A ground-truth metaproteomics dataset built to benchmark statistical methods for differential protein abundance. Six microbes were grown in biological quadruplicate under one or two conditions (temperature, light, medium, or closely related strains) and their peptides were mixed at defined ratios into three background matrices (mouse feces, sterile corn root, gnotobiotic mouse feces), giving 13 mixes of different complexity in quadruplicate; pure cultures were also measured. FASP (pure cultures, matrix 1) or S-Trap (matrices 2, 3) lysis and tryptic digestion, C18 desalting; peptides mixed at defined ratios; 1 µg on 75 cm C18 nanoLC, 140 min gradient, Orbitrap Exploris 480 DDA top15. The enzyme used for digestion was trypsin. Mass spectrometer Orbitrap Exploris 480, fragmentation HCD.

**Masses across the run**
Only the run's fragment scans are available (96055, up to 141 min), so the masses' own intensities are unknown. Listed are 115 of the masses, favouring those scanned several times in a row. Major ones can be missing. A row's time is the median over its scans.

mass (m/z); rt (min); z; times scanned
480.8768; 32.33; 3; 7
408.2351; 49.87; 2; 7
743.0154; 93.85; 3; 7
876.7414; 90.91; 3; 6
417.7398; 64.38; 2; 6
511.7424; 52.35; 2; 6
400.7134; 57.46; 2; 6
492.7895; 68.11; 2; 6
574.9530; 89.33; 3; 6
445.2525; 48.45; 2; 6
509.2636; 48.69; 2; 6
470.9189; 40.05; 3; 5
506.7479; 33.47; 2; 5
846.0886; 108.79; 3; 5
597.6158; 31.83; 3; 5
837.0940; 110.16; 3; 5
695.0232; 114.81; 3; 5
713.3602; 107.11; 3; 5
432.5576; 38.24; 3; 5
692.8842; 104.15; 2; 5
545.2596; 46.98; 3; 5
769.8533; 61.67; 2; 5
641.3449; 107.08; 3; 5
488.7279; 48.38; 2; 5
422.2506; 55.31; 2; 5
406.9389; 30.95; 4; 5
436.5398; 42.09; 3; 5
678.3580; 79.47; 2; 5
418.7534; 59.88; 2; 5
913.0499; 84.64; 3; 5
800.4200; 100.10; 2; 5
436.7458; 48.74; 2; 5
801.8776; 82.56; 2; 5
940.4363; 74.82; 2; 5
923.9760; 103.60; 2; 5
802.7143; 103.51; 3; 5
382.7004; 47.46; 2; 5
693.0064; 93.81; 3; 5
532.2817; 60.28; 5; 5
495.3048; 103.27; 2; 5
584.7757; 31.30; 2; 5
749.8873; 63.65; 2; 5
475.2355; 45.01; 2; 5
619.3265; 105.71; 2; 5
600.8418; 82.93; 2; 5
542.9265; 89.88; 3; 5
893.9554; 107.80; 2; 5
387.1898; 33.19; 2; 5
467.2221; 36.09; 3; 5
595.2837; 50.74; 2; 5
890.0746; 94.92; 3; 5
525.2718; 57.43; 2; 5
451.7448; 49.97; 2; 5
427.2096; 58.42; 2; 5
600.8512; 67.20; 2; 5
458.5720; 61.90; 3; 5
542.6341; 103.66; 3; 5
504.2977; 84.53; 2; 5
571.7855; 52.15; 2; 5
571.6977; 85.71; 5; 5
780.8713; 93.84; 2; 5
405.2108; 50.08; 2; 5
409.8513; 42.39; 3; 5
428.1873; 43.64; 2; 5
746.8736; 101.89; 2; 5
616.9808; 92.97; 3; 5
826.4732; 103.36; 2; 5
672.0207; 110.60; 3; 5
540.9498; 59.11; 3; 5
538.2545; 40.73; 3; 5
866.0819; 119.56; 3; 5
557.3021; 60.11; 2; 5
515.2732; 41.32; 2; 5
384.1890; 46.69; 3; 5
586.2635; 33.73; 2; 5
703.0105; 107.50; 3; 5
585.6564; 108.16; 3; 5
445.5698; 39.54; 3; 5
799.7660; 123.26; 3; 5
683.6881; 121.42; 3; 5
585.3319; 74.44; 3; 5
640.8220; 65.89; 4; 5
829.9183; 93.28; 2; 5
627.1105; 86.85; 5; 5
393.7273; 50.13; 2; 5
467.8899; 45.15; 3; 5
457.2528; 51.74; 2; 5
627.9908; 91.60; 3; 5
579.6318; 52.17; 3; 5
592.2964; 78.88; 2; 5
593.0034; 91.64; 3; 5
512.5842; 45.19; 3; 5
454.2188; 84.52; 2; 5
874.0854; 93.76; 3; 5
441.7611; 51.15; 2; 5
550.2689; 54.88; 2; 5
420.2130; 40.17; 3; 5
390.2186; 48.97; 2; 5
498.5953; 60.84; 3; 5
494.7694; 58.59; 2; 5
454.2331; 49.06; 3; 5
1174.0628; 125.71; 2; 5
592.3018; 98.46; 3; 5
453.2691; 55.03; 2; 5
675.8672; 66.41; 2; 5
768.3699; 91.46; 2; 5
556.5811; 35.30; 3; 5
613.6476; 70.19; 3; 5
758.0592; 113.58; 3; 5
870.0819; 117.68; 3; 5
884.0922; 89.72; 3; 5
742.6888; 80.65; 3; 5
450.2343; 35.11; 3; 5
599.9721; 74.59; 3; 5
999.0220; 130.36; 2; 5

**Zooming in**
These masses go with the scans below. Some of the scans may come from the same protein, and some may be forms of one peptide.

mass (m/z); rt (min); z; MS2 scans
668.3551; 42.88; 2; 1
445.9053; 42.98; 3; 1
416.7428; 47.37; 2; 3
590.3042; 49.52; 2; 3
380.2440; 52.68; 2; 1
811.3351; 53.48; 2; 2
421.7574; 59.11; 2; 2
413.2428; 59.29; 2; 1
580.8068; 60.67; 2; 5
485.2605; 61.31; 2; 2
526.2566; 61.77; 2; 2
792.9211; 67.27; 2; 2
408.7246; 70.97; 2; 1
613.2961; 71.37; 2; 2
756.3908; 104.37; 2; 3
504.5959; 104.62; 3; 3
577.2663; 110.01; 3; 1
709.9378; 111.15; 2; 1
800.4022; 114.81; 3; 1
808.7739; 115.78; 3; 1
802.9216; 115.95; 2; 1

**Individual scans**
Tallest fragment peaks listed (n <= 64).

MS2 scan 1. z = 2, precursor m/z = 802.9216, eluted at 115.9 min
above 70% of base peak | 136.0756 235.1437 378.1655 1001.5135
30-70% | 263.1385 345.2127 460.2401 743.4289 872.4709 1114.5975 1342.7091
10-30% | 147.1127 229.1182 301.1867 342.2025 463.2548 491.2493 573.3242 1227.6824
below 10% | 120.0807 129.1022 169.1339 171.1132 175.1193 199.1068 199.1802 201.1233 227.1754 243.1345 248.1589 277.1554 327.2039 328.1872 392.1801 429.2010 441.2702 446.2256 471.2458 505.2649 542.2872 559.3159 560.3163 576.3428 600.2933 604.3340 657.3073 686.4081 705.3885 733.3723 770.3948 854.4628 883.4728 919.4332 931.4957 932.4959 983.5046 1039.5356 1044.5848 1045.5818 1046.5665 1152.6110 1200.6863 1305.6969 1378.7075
Assigned peaks: y1+ +K 147.1127, y2+ +T 248.1589, y3+ +P 345.2127, y4+ +D 460.2401, y5+ +I 573.3242, y6+ +I 686.4081, y7+ +G 743.4289, y8+ +E 872.4709, y9+ +E 1001.5135, y10+ +L 1114.5975, y11+ +L 1227.6824, y12+ +D 1342.7091, b2+ +YV 263.1385, b3+ +D 378.1655, b4+ +L 491.2493, b5+ +L 604.3340, b6+ +E 733.3723, b8+ +EG 919.4332, y1-H2O+ 129.1022, y3-H2O+ 327.2039, y3-NH3+ 328.1872, y8-H2O+ 854.4628, y9-H2O+ 983.5046, a2+ 235.1437, a4+ 463.2548, a5+ 576.3428, int GI 171.1132, int PT 199.1068, int LL-CO 199.1802, int DL-CO 201.1233, int LL 227.1754, int DL 229.1182, int LE 243.1345, int DLL 342.2025, int LEEG 429.2010, int VDLL 441.2702, int DLLE 471.2458, imm(Y) 136.0756
Proposed sequence: YVDLLEEGIIDPTK - 0.99
Source protein: Chaperonin GroEL (groL, Q1M8J9, Rhizobium johnstonii)

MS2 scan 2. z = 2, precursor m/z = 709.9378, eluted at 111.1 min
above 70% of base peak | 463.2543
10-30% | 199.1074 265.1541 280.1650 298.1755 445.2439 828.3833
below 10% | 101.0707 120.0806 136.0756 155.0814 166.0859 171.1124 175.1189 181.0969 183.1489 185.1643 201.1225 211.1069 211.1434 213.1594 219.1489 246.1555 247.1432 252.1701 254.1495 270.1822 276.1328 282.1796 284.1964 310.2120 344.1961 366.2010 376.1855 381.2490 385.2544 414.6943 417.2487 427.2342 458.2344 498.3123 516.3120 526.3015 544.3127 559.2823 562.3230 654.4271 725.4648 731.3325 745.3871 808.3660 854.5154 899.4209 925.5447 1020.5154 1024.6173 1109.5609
Assigned peaks: y1+ +R 175.1189, y3+ +PL 385.2544, y6+ +GVI 654.4271, y7+ +A 725.4648, y8+ +E 854.5154, y9+ +A 925.5447, y10+ +V 1024.6173, b3+ +LAP 282.1796
Proposed sequence: LAPIVAEAGVIPLR - 0.90
Source protein: DNA-3-methyladenine glycosylase II (RL4312, Q1MB83, Rhizobium johnstonii)
Apparently also in the isolation window: LVAAGFGEFQPIAPGDTPDAR, 3+, precursor 710.36. Ions: b2+ 213.1594, y2+ 246.1555, b3+ 284.1964, y4+ 458.2344, y5+ 559.2823, y7+ 731.3325, b8+ 745.3871, y8+ 828.3833, y9+ 899.4209, b10+ 1020.5154, y11+ 1109.5609

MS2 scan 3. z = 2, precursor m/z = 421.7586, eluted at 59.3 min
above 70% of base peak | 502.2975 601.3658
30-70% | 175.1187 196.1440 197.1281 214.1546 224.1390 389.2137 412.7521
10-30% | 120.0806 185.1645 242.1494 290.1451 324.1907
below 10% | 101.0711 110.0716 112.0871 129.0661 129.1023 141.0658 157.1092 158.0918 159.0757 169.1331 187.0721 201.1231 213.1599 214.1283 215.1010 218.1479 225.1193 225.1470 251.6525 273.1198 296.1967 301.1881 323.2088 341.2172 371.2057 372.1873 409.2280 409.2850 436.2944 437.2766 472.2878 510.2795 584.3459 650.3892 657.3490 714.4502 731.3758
Assigned peaks: y1+ +R 175.1187, y2+ +D 290.1451, y3+ +V 389.2137, y4+ +I 502.2975, y4++ 251.6525, y5+ +V 601.3658, y5++ 301.1881, y6+ +L 714.4502, b2+ +QL 242.1494, b3+ +V 341.2172, y1-H2O+ 157.1092, y1-NH3+ 158.0918, y2-NH3+ 273.1198, y3-H2O+ 371.2057, y3-NH3+ 372.1873, b2-H2O+ 224.1390, b3-H2O+ 323.2088, b3-NH3+ 324.1907, b4-H2O+ 436.2944, b4-NH3+ 437.2766, b6-H2O+ 650.3892, a1+ 101.0711, a2+ 214.1546, prec-H2O++ 412.7521, int LV-CO 185.1645, int LV 213.1599, int VD 215.1010, imm(R-NH3) 112.0871
Proposed sequence: QLVIVDR - 0.99
Source protein: Large ribosomal subunit protein uL2 (rplB, Q1MID8, Rhizobium johnstonii)

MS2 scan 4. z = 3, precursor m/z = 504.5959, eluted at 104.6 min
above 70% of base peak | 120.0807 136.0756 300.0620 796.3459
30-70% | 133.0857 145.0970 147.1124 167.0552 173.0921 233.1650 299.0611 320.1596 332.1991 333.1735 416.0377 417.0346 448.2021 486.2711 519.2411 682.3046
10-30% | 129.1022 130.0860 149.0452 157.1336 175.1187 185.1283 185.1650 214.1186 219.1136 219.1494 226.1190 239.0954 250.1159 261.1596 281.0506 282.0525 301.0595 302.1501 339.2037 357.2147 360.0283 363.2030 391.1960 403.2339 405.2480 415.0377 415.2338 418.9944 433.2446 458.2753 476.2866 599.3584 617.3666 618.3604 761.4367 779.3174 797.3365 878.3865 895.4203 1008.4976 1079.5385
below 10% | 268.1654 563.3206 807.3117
Assigned peaks: y1+ +K 147.1124, y3+ +GE 333.1735, y4+ +D 448.2021, y5+ +A 519.2411, y6+ +Y 682.3046, y7+ +N 796.3459, y8+ +V 895.4203, y9+ +L 1008.4976, y10+ +A 1079.5385, b2+ +TA 173.0921, b3+ +F 320.1596, b4+ +I 433.2446, b6+ +AL 617.3666, y1-H2O+ 129.1022, y1-NH3+ 130.0860, y7-NH3+ 779.3174, y8-NH3+ 878.3865, b3-H2O+ 302.1501, b4-H2O+ 415.2338, b5-H2O+ 486.2711, b6-H2O+ 599.3584, a2+ 145.0970, a4+ 405.2480, int IA-CO 157.1336, int IA 185.1283, int VN 214.1186, int AF 219.1136, int FI-CO 233.1650, int FI 261.1596, int AFI 332.1991, int AFIA 403.2339, imm(F) 120.0807, imm(Y) 136.0756
Proposed sequence: TAFIALVNYADGEK - 0.99
Source protein: Large ribosomal subunit protein uL2 (rplB, Q1MID8, Rhizobium johnstonii)

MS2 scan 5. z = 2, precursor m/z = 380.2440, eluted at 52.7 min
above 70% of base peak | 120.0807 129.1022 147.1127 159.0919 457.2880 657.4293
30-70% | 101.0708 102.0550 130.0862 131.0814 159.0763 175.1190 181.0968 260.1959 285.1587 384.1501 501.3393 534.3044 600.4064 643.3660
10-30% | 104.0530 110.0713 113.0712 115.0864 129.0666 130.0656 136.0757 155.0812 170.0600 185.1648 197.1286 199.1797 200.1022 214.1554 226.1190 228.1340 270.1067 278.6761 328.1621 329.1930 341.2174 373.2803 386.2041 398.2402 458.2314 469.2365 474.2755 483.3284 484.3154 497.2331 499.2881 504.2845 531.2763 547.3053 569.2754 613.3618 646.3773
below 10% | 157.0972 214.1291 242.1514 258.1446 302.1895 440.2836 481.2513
Assigned peaks: y1+ +K 147.1127, y2+ +L 260.1959, y3+ +I 373.2803, y4+ +Q 501.3393, y5+ +V 600.4064, y6+ +G 657.4293, b2+ +TG 159.0763, b3+ +V 258.1446, b4+ +Q 386.2041, b5+ +I 499.2881, y1-H2O+ 129.1022, y1-NH3+ 130.0862, y4-H2O+ 483.3284, y4-NH3+ 484.3154, a2+ 131.0814, int VQI 341.2174, int GVQI 398.2402, imm(Q) 101.0708
Proposed sequence: TGVQILK selected as M+1 - 0.99
Source protein: Chaperonin GroEL (groL, Q1M8J9, Rhizobium johnstonii)

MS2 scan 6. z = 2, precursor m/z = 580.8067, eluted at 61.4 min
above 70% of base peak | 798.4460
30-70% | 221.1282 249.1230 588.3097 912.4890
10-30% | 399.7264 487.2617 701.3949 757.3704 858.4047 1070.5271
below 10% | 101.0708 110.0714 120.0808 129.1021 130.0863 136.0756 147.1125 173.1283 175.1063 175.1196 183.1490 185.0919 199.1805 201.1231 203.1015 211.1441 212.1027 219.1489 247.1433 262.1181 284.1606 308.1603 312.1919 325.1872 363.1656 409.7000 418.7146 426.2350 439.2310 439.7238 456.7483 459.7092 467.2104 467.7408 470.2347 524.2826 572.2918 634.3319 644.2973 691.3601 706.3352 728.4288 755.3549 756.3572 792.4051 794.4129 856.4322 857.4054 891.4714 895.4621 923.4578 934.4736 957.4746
Assigned peaks: y1+ +R 175.1196, y4+ +PSQ 487.2617, y5+ +T 588.3097, y6+ +I 701.3949, y7+ +P 798.4460, y7++ 399.7264, y8+ +N 912.4890, y8++ 456.7483, b2+ +TF 249.1230, b3+ +N 363.1656, y4-NH3+ 470.2347, y8-NH3+ 895.4621, a2+ 221.1282, prec-NH3++ 572.2918, int PI-CO 183.1490, int PS 185.0919, int PI 211.1441, int NP 212.1027, int FN 262.1181, int PIT 312.1919, int NPI 325.1872, int NPIT 426.2350, imm(Q) 101.0708, imm(F) 120.0808
Proposed sequence: TFNPITPSQR - 0.99
Source protein: Large ribosomal subunit protein uL2 (rplB, Q1MID8, Rhizobium johnstonii)

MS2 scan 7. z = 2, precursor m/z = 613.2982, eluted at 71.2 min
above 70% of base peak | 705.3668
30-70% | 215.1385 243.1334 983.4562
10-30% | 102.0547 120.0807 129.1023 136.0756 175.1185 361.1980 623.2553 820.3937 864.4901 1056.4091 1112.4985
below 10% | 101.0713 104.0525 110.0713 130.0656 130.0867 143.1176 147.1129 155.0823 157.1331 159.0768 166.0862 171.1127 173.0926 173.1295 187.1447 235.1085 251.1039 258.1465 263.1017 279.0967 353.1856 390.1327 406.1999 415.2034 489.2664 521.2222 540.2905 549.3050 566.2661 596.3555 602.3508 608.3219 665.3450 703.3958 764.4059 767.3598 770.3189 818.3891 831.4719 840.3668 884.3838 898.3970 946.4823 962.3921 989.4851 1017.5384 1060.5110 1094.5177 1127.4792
Assigned peaks: y1+ +F 166.0862, y6+ 705.3668, y6++ 353.1856, y7+ +D 820.3937, y8+ +Y 983.4562, y9+ +E 1112.4985, b2+ +IE 243.1334, b3+ +Y 406.1999, b4+ +D 521.2222, b9+ 1060.5110, a2+ 215.1385, int TA-H2O 155.0823, int TA 173.0926, int YD-CO 251.1039, int YD 279.0967, int PNRTA 540.2905, imm(E) 102.0547, imm(F) 120.0807, imm(Y) 136.0756
Proposed sequence: IEYDPNRTAF - 0.99
Source protein: Large ribosomal subunit protein uL2 (rplB, Q1MID8, Rhizobium johnstonii)

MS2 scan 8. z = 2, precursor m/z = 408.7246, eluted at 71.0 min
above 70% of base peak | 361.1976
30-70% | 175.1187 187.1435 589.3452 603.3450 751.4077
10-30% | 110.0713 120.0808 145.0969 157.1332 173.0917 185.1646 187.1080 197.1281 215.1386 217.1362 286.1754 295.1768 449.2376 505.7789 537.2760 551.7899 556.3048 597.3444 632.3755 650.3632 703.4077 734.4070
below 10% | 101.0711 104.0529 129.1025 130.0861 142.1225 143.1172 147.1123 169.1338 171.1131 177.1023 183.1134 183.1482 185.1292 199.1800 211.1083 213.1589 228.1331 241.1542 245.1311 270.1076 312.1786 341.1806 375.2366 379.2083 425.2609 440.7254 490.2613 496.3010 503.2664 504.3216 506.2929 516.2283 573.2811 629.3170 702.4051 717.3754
Assigned peaks: none
Proposed sequence: unidentified

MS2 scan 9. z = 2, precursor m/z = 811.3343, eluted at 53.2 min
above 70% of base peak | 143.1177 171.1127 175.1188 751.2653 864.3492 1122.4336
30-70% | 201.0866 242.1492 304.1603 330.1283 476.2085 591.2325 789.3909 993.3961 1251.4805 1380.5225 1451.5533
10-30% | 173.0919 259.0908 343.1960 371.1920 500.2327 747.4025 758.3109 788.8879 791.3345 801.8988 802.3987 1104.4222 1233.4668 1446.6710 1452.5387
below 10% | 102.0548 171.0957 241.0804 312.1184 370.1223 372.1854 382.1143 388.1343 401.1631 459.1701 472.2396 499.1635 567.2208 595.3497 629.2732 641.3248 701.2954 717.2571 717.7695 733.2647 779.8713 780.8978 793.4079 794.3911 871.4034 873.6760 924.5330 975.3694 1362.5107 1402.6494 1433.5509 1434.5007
Assigned peaks: y1+ +R 175.1188, y2+ +E 304.1603, y4+ +GD 476.2085, y5+ +D 591.2325, y6+ +C(+57.02) 751.2653, y7+ +L 864.3492, y8+ +E 993.3961, y9+ +E 1122.4336, y10+ +E 1251.4805, y11+ +E 1380.5225, y12+ +A 1451.5533, b2+ +AV 171.1127, b3+ +A 242.1492, b4+ +E 371.1920, b5+ +E 500.2327, b6+ +E 629.2732, b7+ +E 758.3109, b8+ +L 871.4034, y8-H2O+ 975.3694, y9-H2O+ 1104.4222, y10-H2O+ 1233.4668, y11-H2O+ 1362.5107, y12-H2O+ 1433.5509, y12-NH3++ 717.7695, a2+ 143.1177, a4+ 343.1960, a5+ 472.2396, int AE-CO 173.0919, int AE 201.0866, int EE-H2O 241.0804, int EE 259.0908, int AEE-H2O 312.1184, int AEE 330.1283, int EEE-H2O 370.1223, int EEE 388.1343, int AEEE 459.1701, imm(E) 102.0548
Proposed sequence: AVAEEEELC(+57.02)DGDER - 0.99
Source protein: Chaperonin GroEL (groL, Q1M8J9, Rhizobium johnstonii)

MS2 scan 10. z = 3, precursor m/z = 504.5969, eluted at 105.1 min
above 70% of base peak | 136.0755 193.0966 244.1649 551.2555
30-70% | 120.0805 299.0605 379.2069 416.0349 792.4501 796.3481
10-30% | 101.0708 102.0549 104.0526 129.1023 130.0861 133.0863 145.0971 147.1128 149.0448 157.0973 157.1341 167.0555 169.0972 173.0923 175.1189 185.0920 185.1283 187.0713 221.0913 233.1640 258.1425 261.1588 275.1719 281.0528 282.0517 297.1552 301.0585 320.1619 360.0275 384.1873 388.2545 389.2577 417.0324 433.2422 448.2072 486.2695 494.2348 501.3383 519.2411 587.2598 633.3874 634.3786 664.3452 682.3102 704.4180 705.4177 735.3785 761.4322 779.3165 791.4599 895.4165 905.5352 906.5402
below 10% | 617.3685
Same precursor as scan 4 and at about the same time. Recurring here: that scan's b4+, b6+, y1+, y4+, y5+, y6+, y7+ and y8+.
Assigned peaks: y1+ +K 147.1128, y4+ +DGE 448.2072, y5+ +A 519.2411, y6+ +Y 682.3102, y7+ +N 796.3481, y8+ +V 895.4165, b2+ +TA 173.0923, b3+ +F 320.1619, b4+ +I 433.2422, b6+ +AL 617.3685, y1-H2O+ 129.1023, y1-NH3+ 130.0861, y2-H2O+ 258.1425, y7-NH3+ 779.3165, b5-H2O+ 486.2695, a2+ 145.0971, imm(E) 102.0549, imm(F) 120.0805, imm(Y) 136.0755
Proposed sequence: TAFIALVNYADGEK - 0.99
Source protein: Large ribosomal subunit protein uL2 (rplB, Q1MID8, Rhizobium johnstonii)
Apparently also in the isolation window: YGIVGVGEAIGDGFR, 3+, precursor 503.93. Ions: y1+ 175.1189, b2+ 221.0913, y3+ 379.2069, y4+ 494.2348, y5+ 551.2555, y6+ 664.3452, y7+ 735.3785

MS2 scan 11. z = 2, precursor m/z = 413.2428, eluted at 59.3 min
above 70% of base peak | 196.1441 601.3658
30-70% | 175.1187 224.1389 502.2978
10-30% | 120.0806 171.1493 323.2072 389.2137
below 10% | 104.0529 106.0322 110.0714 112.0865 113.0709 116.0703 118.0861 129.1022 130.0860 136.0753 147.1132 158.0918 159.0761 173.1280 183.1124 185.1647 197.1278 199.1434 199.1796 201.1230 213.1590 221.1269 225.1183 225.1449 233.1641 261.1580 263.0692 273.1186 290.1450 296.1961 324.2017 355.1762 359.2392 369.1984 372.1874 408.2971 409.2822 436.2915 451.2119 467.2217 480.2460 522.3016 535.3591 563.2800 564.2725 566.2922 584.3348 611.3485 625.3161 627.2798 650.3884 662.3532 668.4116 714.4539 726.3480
Compared with scan 3, the neutral mass is about 17.03 Da lighter. Shared peaks include scan 3's y1+, y2+, y3+, y4+, y5+ and y6+.
Assigned peaks: y1+ +R 175.1187, y2+ +D 290.1450, y3+ +V 389.2137, y4+ +I 502.2978, y5+ +V 601.3658, y6+ +L 714.4539, y1-NH3+ 158.0918, y2-NH3+ 273.1186, y3-NH3+ 372.1874, y5-NH3+ 584.3348, a2+ 197.1278, a3+ 296.1961, int LV-CO 185.1647, int LV 213.1590, imm(R-NH3) 112.0865
Proposed sequence: (-17.03)-QLVIVDR - 0.99
Source protein: Large ribosomal subunit protein uL2 (rplB, Q1MID8, Rhizobium johnstonii)

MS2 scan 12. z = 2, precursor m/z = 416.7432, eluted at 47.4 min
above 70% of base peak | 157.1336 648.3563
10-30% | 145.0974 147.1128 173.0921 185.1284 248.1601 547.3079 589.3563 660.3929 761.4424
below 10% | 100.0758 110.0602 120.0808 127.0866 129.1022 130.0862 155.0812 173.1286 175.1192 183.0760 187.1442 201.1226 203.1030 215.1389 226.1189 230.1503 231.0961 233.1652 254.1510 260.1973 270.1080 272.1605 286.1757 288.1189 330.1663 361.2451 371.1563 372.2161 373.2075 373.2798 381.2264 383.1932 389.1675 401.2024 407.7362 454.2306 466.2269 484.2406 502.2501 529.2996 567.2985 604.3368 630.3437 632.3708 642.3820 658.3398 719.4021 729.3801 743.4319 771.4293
Assigned peaks: y1+ +K 147.1128, y2+ +T 248.1601, y3+ +L 361.2451, y5+ +EG 547.3079, y6+ +T 648.3563, y7+ +L 761.4424, y7++ 381.2264, b2+ +AL 185.1284, b3+ +T 286.1757, y1-H2O+ 129.1022, y1-NH3+ 130.0862, y2-H2O+ 230.1503, y4-NH3++ 201.1226, y5-H2O+ 529.2996, y6-H2O+ 630.3437, y7-H2O+ 743.4319, y7-H2O++ 372.2161, b5-H2O+ 454.2306, a2+ 157.1336, prec-H2O++ 407.7362, int LT-CO 187.1442, int TE-CO 203.1030, int LT 215.1389, int TE 231.0961, int GLT-H2O 254.1510, int TEG-H2O 270.1080, int GLT 272.1605, int TEG 288.1189, int LTEG 401.2024
Proposed sequence: ALTEGLTK - 0.98
Source protein: Large ribosomal subunit protein uL2 (rplB, Q1MID8, Rhizobium johnstonii)

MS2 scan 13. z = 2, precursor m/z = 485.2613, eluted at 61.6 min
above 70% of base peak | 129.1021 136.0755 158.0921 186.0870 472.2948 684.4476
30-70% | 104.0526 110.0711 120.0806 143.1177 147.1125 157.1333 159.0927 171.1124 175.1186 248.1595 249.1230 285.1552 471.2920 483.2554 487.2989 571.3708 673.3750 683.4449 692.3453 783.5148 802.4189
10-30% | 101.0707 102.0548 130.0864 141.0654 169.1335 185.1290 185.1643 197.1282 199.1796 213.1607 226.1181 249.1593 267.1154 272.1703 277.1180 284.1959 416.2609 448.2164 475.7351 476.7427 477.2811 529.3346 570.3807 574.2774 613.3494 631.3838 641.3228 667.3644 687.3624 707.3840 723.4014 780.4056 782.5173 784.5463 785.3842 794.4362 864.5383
Assigned peaks: y1+ +R 175.1186, y2+ +P 272.1703, b2+ +LV 213.1607, b7+ 641.3228, y1-NH3+ 158.0921, y5-H2O++ 249.1230, a2+ 185.1643, prec-NH3++ 476.7427
Proposed sequence: LVNGADAGPR - 0.40; alternatively other - 0.60
Apparently also in the isolation window: NAVIVPVGAK, 2+, precursor 484.30. Ions: y1+ 147.1125, b2+ 186.0870, b3+ 285.1552, y5+ 471.2920, y7+ 683.4449, y8+ 782.5173

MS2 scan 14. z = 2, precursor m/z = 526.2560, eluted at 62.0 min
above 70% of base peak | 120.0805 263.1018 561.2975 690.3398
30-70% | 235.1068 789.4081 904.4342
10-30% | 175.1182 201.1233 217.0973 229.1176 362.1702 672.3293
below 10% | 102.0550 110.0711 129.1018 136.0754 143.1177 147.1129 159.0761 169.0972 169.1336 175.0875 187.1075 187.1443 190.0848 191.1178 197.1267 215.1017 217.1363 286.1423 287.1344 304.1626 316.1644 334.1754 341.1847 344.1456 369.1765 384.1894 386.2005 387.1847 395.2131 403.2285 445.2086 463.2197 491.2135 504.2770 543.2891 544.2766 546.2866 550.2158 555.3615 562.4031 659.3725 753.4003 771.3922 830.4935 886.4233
Assigned peaks: y1+ +R 175.1182, y2+ +E 304.1626, y3+ +V 403.2285, y4+ +T 504.2770, y5+ +G 561.2975, y6+ +E 690.3398, y7+ +V 789.4081, y8+ +D 904.4342, b2+ +FD 263.1018, b3+ +V 362.1702, b4+ +E 491.2135, y2-NH3+ 287.1344, y3-NH3+ 386.2005, y5-H2O+ 543.2891, y5-NH3+ 544.2766, y6-H2O+ 672.3293, y7-H2O+ 771.3922, y8-H2O+ 886.4233, a2+ 235.1068, a3+ 334.1754, a4+ 463.2197, int GT 159.0761, int DV-CO 187.1075, int TV 201.1233, int DV 215.1017, int VE 229.1176, int DVE 344.1456, int VEGT 387.1847, imm(E) 102.0550, imm(F) 120.0805
Proposed sequence: FDVEGTVER - 0.99
Source protein: Large ribosomal subunit protein uL2 (rplB, Q1MID8, Rhizobium johnstonii)

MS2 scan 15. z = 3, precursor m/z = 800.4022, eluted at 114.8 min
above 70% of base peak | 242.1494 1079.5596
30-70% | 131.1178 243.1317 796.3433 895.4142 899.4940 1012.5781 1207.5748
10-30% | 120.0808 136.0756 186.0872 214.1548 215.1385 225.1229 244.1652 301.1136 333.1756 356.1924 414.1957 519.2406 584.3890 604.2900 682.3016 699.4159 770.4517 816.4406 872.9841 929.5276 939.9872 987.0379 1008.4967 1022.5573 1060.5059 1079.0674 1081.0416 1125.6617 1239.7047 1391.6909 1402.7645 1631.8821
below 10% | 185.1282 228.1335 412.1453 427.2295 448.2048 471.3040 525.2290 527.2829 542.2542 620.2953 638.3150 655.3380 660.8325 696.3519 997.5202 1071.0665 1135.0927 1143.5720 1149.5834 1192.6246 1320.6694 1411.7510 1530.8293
Compared with scan 10, the neutral mass is about 887.42 Da heavier. The peaks in common include that scan's y4+, y5+, y6+, y7+ and y8+. Moved by the same mass: that scan's b2+ to 1060.5059 (b9+ here), b3+ to 1207.5748 (b10+ here), b4+ to 1320.6694 (b11+ here).
Assigned peaks: y3+ +GEK 333.1756, y4+ +D 448.2048, y5+ +A 519.2406, y6+ +Y 682.3016, y7+ +N 796.3433, y8+ +V 895.4142, y9+ +L 1008.4967, y11+ +IA 1192.6246, y17++ 939.9872, y20++ +EYD 1143.5720, b2+ +IE 243.1317, b9+ 1060.5059, b10+ +F 1207.5748, b10++ 604.2900, b11+ +I 1320.6694, b11++ 660.8325, b12+ +A 1391.6909, b12++ 696.3519, b2-H2O+ 225.1229, a2+ 215.1385, imm(F) 120.0808, imm(Y) 136.0756
Proposed sequence: IEYDPNRTAFIALVNYADGEK - 0.99
Source protein: Large ribosomal subunit protein uL2 (rplB, Q1MID8, Rhizobium johnstonii)
Apparently also in the isolation window: LQNADLLTQYNLIEADLARPK, 3+, precursor 800.43. Ions: b2+ 242.1494, y2+ 244.1652, b3+ 356.1924, b4+ 427.2295, y4+ 471.3040, b5+ 542.2542, y5+ 584.3890, b6+ 655.3380, y6+ 699.4159, y7+ 770.4517, y8+ 899.4940, y9+ 1012.5781, y10+ 1125.6617, y11+ 1239.7047, y12+ 1402.7645, y13+ 1530.8293, y14+ 1631.8821

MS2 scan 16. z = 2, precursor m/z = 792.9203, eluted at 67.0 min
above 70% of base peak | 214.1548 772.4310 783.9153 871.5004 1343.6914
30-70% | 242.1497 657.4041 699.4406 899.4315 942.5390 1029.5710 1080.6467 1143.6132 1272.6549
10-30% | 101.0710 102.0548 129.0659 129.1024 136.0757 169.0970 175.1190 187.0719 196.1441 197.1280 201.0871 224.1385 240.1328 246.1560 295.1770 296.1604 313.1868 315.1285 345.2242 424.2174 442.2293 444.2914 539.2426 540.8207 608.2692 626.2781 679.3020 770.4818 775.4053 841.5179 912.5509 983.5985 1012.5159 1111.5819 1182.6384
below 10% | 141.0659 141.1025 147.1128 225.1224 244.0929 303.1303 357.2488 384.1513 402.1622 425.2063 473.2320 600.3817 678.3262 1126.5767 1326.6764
Assigned peaks: y1+ +R 175.1190, y2+ +A 246.1560, y3+ +V 345.2242, y4+ +V 444.2914, y6+ +GV 600.3817, y7+ +G 657.4041, y8+ +D 772.4310, y9+ +V 871.5004, y10+ +A 942.5390, y11+ +S 1029.5710, y12+ +N 1143.6132, y13+ +E 1272.6549, y14+ +A 1343.6914, b2+ +QI 242.1497, b3+ +A 313.1868, b4+ +E 442.2293, y12-NH3+ 1126.5767, y14-NH3+ 1326.6764, b2-H2O+ 224.1385, b2-NH3+ 225.1224, b3-H2O+ 295.1770, b3-NH3+ 296.1604, b4-H2O+ 424.2174, b4-NH3+ 425.2063, b5-NH3+ 539.2426, b6-NH3+ 626.2781, a1+ 101.0710, a2+ 214.1548, prec-H2O++ 783.9153, int AE 201.0871, int EN 244.0929, int AEN 315.1285, int AENS 402.1622, imm(E) 102.0548
Proposed sequence: QIAENSAVDGGVVVAR - 0.99
Source protein: Chaperonin GroEL (groL, Q1M8J9, Rhizobium johnstonii)
Apparently also in the isolation window: SSQVAVLGDVNNPQR, 2+, precursor 792.41. Ions: b3+ 303.1303, b5+ 473.2320, y8+ 899.4315, y9+ 1012.5159, y10+ 1111.5819

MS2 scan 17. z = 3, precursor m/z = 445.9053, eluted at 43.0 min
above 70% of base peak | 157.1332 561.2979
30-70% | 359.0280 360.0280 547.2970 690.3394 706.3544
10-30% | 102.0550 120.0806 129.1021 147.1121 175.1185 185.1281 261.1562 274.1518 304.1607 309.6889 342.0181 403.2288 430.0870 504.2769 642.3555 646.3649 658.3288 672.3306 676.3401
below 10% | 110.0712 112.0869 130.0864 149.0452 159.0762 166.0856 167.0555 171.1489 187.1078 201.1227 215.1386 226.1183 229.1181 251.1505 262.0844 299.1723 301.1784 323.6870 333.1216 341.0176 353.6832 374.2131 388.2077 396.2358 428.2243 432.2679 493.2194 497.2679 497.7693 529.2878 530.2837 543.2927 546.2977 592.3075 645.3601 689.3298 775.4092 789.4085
Relative to scan 14, the neutral mass is about 284.20 Da heavier. Shared peaks include scan 14's y1+, y2+, y3+, y4+, y5+, y6+ and y7+. Shifted by that mass: that scan's b2+ to 547.2970 (b4+ here), b3+ to 646.3649 (b5+ here), b4+ to 775.4092 (b6+ here).
Assigned peaks: y1+ +R 175.1185, y2+ +E 304.1607, y3+ +V 403.2288, y4+ +T 504.2769, y5+ +G 561.2979, y6+ +E 690.3394, y7+ +V 789.4085, b3+ +RKF 432.2679, b4+ +D 547.2970, b4++ 274.1518, b5+ +V 646.3649, b5++ 323.6870, b6+ +E 775.4092, b6++ 388.2077, y5-H2O+ 543.2927, y6-H2O+ 672.3306, b4-H2O+ 529.2878, int GT 159.0762, int TV 201.1227, int VE 229.1181, imm(E) 102.0550, imm(R-NH3) 112.0869, imm(F) 120.0806
Proposed sequence: RKFDVEGTVER - 0.99
Source protein: Large ribosomal subunit protein uL2 (rplB, Q1MID8, Rhizobium johnstonii)

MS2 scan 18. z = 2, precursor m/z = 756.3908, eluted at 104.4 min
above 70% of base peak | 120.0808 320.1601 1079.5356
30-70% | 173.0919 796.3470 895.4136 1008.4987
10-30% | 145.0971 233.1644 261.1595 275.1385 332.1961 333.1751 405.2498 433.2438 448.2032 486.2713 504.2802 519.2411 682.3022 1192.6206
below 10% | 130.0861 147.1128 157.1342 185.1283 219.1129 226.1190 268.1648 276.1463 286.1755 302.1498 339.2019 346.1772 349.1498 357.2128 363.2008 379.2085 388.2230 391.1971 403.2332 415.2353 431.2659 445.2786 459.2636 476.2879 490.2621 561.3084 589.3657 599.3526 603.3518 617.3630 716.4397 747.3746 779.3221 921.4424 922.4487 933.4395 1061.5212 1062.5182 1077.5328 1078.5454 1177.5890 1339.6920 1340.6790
Same neutral mass as scan 4, in a different charge state and at about the same time. Recurring here: that scan's y3+, y4+, y5+, y6+, y7+, y8+, y9+ and y10+.
Assigned peaks: y1+ +K 147.1128, y3+ +GE 333.1751, y4+ +D 448.2032, y5+ +A 519.2411, y6+ +Y 682.3022, y7+ +N 796.3470, y8+ +V 895.4136, y9+ +L 1008.4987, y10+ +A 1079.5356, y11+ +I 1192.6206, y12+ +F 1339.6920, b2+ +TA 173.0919, b3+ +F 320.1601, b4+ +I 433.2438, b5+ +A 504.2802, b6+ +L 617.3630, b7+ +V 716.4397, y1-NH3+ 130.0861, y7-NH3+ 779.3221, y10-H2O+ 1061.5212, y10-NH3+ 1062.5182, b3-H2O+ 302.1498, b4-H2O+ 415.2353, b5-H2O+ 486.2713, b6-H2O+ 599.3526, a2+ 145.0971, a4+ 405.2498, a5+ 476.2879, a6+ 589.3657, int IA-CO 157.1342, int IA 185.1283, int AF 219.1129, int FI-CO 233.1644, int FI 261.1595, int AFI 332.1961, int NYA 349.1498, int AFIA 403.2332, int FIAL 445.2786, imm(F) 120.0808
Proposed sequence: TAFIALVNYADGEK - 0.99
Source protein: Large ribosomal subunit protein uL2 (rplB, Q1MID8, Rhizobium johnstonii)
Apparently also in the isolation window: YGIVGVGEAIGDGFR, 2+, precursor 755.39. Ions: y3+ 379.2085, b5+ 490.2621, y9+ 921.4424, y11+ 1077.5328

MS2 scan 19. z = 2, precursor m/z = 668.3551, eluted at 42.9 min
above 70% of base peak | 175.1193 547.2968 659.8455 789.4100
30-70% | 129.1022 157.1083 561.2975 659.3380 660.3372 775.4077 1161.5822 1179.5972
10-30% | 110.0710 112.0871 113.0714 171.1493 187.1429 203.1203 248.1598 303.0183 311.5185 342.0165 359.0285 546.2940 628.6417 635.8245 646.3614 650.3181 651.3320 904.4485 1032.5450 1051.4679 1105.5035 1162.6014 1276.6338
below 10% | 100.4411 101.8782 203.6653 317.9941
Same neutral mass as scan 17, in a different charge state and at about the same time. Shared peaks include scan 17's b4+, b5+, b6+, y1+, y5+ and y7+.
Assigned peaks: y1+ +R 175.1193, y5+ 561.2975, y7+ +VE 789.4100, y10+ +KFD 1179.5972, b4+ 547.2968, b5+ +V 646.3614, b6+ +E 775.4077, b9+ +GTV 1032.5450, b10+ +E 1161.5822, y1-H2O+ 157.1083, prec-NH3++ 659.8455, imm(R-NH3) 112.0871
Proposed sequence: RKFDVEGTVER - 0.99
Source protein: Large ribosomal subunit protein uL2 (rplB, Q1MID8, Rhizobium johnstonii)

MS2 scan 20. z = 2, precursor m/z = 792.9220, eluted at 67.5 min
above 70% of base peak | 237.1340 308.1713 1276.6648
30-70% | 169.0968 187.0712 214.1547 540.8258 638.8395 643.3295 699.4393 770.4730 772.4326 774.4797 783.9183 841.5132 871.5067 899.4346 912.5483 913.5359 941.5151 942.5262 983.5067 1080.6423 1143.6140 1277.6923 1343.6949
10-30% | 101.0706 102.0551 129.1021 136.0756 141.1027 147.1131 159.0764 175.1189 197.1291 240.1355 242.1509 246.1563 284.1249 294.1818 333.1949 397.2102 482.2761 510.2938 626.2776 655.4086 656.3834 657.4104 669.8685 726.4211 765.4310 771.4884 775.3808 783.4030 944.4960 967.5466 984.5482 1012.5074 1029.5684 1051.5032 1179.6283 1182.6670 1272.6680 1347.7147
Same precursor as scan 16 and at about the same time. Recurring here: that scan's y7+, y8+, y9+, y10+, y11+, y12+, y13+ and y14+.
Assigned peaks: y1+ +R 175.1189, y2+ +A 246.1563, y7+ 657.4104, y8+ +D 772.4326, y9+ +V 871.5067, y10+ +A 942.5262, y11+ +S 1029.5684, y12+ +N 1143.6140, y13+ +E 1272.6680, y14+ +A 1343.6949, b2+ +QI 242.1509, b6-NH3+ 626.2776, a1+ 101.0706, a2+ 214.1547, prec-H2O++ 783.9183, imm(E) 102.0551
Proposed sequence: QIAENSAVDGGVVVAR - 0.99
Source protein: Chaperonin GroEL (groL, Q1M8J9, Rhizobium johnstonii)

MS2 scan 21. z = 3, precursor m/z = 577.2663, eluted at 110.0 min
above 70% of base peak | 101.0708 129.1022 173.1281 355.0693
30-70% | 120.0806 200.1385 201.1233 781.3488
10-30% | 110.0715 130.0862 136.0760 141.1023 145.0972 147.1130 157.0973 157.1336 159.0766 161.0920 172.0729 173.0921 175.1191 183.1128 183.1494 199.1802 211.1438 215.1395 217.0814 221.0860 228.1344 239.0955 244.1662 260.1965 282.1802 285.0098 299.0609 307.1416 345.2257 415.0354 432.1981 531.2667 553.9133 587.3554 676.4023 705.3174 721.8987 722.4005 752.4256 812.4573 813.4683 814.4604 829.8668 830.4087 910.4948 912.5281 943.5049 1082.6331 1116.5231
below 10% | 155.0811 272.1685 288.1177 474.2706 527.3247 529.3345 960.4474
Assigned peaks: none
Proposed sequence: unassigned

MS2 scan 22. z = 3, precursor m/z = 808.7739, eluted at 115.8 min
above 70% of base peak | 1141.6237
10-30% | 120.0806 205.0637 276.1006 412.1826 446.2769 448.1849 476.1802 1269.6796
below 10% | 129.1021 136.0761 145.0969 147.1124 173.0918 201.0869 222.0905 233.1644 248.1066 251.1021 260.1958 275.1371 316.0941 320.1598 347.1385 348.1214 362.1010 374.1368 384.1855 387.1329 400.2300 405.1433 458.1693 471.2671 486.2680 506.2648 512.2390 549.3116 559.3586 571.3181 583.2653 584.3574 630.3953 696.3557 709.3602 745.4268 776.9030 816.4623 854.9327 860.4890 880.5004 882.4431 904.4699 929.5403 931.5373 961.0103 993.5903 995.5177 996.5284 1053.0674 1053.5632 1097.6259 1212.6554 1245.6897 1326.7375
Compared with scan 18, this peptide measures about 912.53 Da heavier. The peaks in common include scan 18's b2+ and b3+. Moved by the same mass: that scan's y3+ to 1245.6897 (y11+ here).
Assigned peaks: y3+ +PQR 400.2300, y4+ +A 471.2671, y7+ +YIL 860.4890, y8+ +A 931.5373, y11+ +GEK 1245.6897, y15++ 854.9327, y16++ +V 904.4699, y17++ +L 961.0103, y18++ +A 996.5284, y19++ +I 1053.0674, b2+ +TA 173.0918, b3+ +F 320.1598, b5-H2O+ 486.2680, a2+ 145.0969, imm(F) 120.0806, imm(Y) 136.0761, y19++ 13C 1053.5632
Proposed sequence: TAFIALVNYADGEKAYILAPQR - 0.90
Source protein: Large ribosomal subunit protein uL2 (rplB, Q1MID8, Rhizobium johnstonii)
Apparently also in the isolation window: AEM(+15.99)GAPDLADAIWLK, 2+, precursor 808.90. Ions: y1+ 147.1124, b2+ 201.0869, y2+ 260.1958, b3+ 348.1214, b4+ 405.1433, y3+ 446.2769, b5+ 476.1802, y4+ 559.3586, y5+ 630.3953, y6+ 745.4268, y7+ 816.4623, y8+ 929.5403, y10+ 1141.6237, y11+ 1212.6554, y12+ 1269.6796

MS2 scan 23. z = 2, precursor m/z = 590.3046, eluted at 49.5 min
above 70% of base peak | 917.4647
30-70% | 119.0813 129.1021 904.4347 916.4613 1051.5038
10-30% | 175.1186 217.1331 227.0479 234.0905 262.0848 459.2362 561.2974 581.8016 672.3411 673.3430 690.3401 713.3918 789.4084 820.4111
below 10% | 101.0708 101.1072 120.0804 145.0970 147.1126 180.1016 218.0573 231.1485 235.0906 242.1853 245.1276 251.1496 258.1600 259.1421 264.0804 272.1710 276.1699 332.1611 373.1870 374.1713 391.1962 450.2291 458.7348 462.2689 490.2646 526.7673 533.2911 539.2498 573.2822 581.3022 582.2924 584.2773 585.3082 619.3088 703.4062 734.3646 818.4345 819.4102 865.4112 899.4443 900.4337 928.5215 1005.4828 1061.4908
Compared with scan 14, the neutral mass is about 128.10 Da heavier. The peaks in common include that scan's y1+, y5+, y6+, y7+ and y8+. Moved by the same mass: that scan's b2+ to 391.1962 (b3+ here), b3+ to 490.2646 (b4+ here), b4+ to 619.3088 (b5+ here).
Assigned peaks: y1+ +R 175.1186, y5+ 561.2974, y6+ +E 690.3401, y7+ +V 789.4084, y8+ +D 904.4347, y9+ +F 1051.5038, b2+ +KF 276.1699, b3+ +D 391.1962, b4+ +V 490.2646, b5+ +E 619.3088, b9+ 1005.4828, b2-H2O+ 258.1600, b2-NH3+ 259.1421, b3-H2O+ 373.1870, b3-NH3+ 374.1713, a1+ 101.1072, a4+ 462.2689, prec-H2O++ 581.3022, imm(F) 120.0804
Proposed sequence: KFDVEGTVER - 0.99
Source protein: Large ribosomal subunit protein uL2 (rplB, Q1MID8, Rhizobium johnstonii)
Apparently also in the isolation window: TC(+57.02)PFSGANAPR, 2+, precursor 589.27. Ions: b2+ 262.0848, y2+ 272.1710, y6+ 585.3082, y7+ 672.3411, y8+ 819.4102, y9+ 916.4613

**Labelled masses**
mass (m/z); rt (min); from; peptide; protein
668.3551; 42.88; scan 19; RKFDVEGTVER; rplB
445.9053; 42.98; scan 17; RKFDVEGTVER; rplB
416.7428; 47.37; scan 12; ALTEGLTK; rplB
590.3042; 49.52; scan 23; KFDVEGTVER; rplB
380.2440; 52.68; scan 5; TGVQILK selected as M+1; groL
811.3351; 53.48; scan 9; AVAEEEELC(+57.02)DGDER; groL
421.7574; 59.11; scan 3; QLVIVDR; rplB
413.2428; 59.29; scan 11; (-17.03)-QLVIVDR; rplB
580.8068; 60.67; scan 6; TFNPITPSQR; rplB
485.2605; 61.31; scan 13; LVNGADAGPR (only a guess); -
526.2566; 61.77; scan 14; FDVEGTVER; rplB
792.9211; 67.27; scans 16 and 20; QIAENSAVDGGVVVAR; groL
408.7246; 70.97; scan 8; not assigned; -
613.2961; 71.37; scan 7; IEYDPNRTAF; rplB
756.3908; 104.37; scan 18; TAFIALVNYADGEK; rplB
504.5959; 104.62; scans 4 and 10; TAFIALVNYADGEK; rplB
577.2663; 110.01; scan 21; not assigned; -
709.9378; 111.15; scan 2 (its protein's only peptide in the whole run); LAPIVAEAGVIPLR; DNA-3-methyladenine glycosylase II (Q1MB83) (rests on one peptide)
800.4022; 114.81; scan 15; IEYDPNRTAFIALVNYADGEK; rplB
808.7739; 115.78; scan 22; TAFIALVNYADGEKAYILAPQR; rplB
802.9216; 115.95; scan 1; YVDLLEEGIIDPTK; groL

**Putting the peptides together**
- Scans 1, 5, 9, 16 and 20: 4 peptides of Chaperonin GroEL (groL, Q1M8J9, Rhizobium johnstonii). These scans cover residues 425-445, 454-469 and 486-499 of its 539 residues.
- Scans 3, 4, 6, 7, 10, 11, 12, 14, 15, 17, 18, 19, 22 and 23: 10 peptides of Large ribosomal subunit protein uL2 (rplB, Q1MID8, Rhizobium johnstonii). These scans cover residues 5-21, 32-39 and 70-109 of its 278 residues.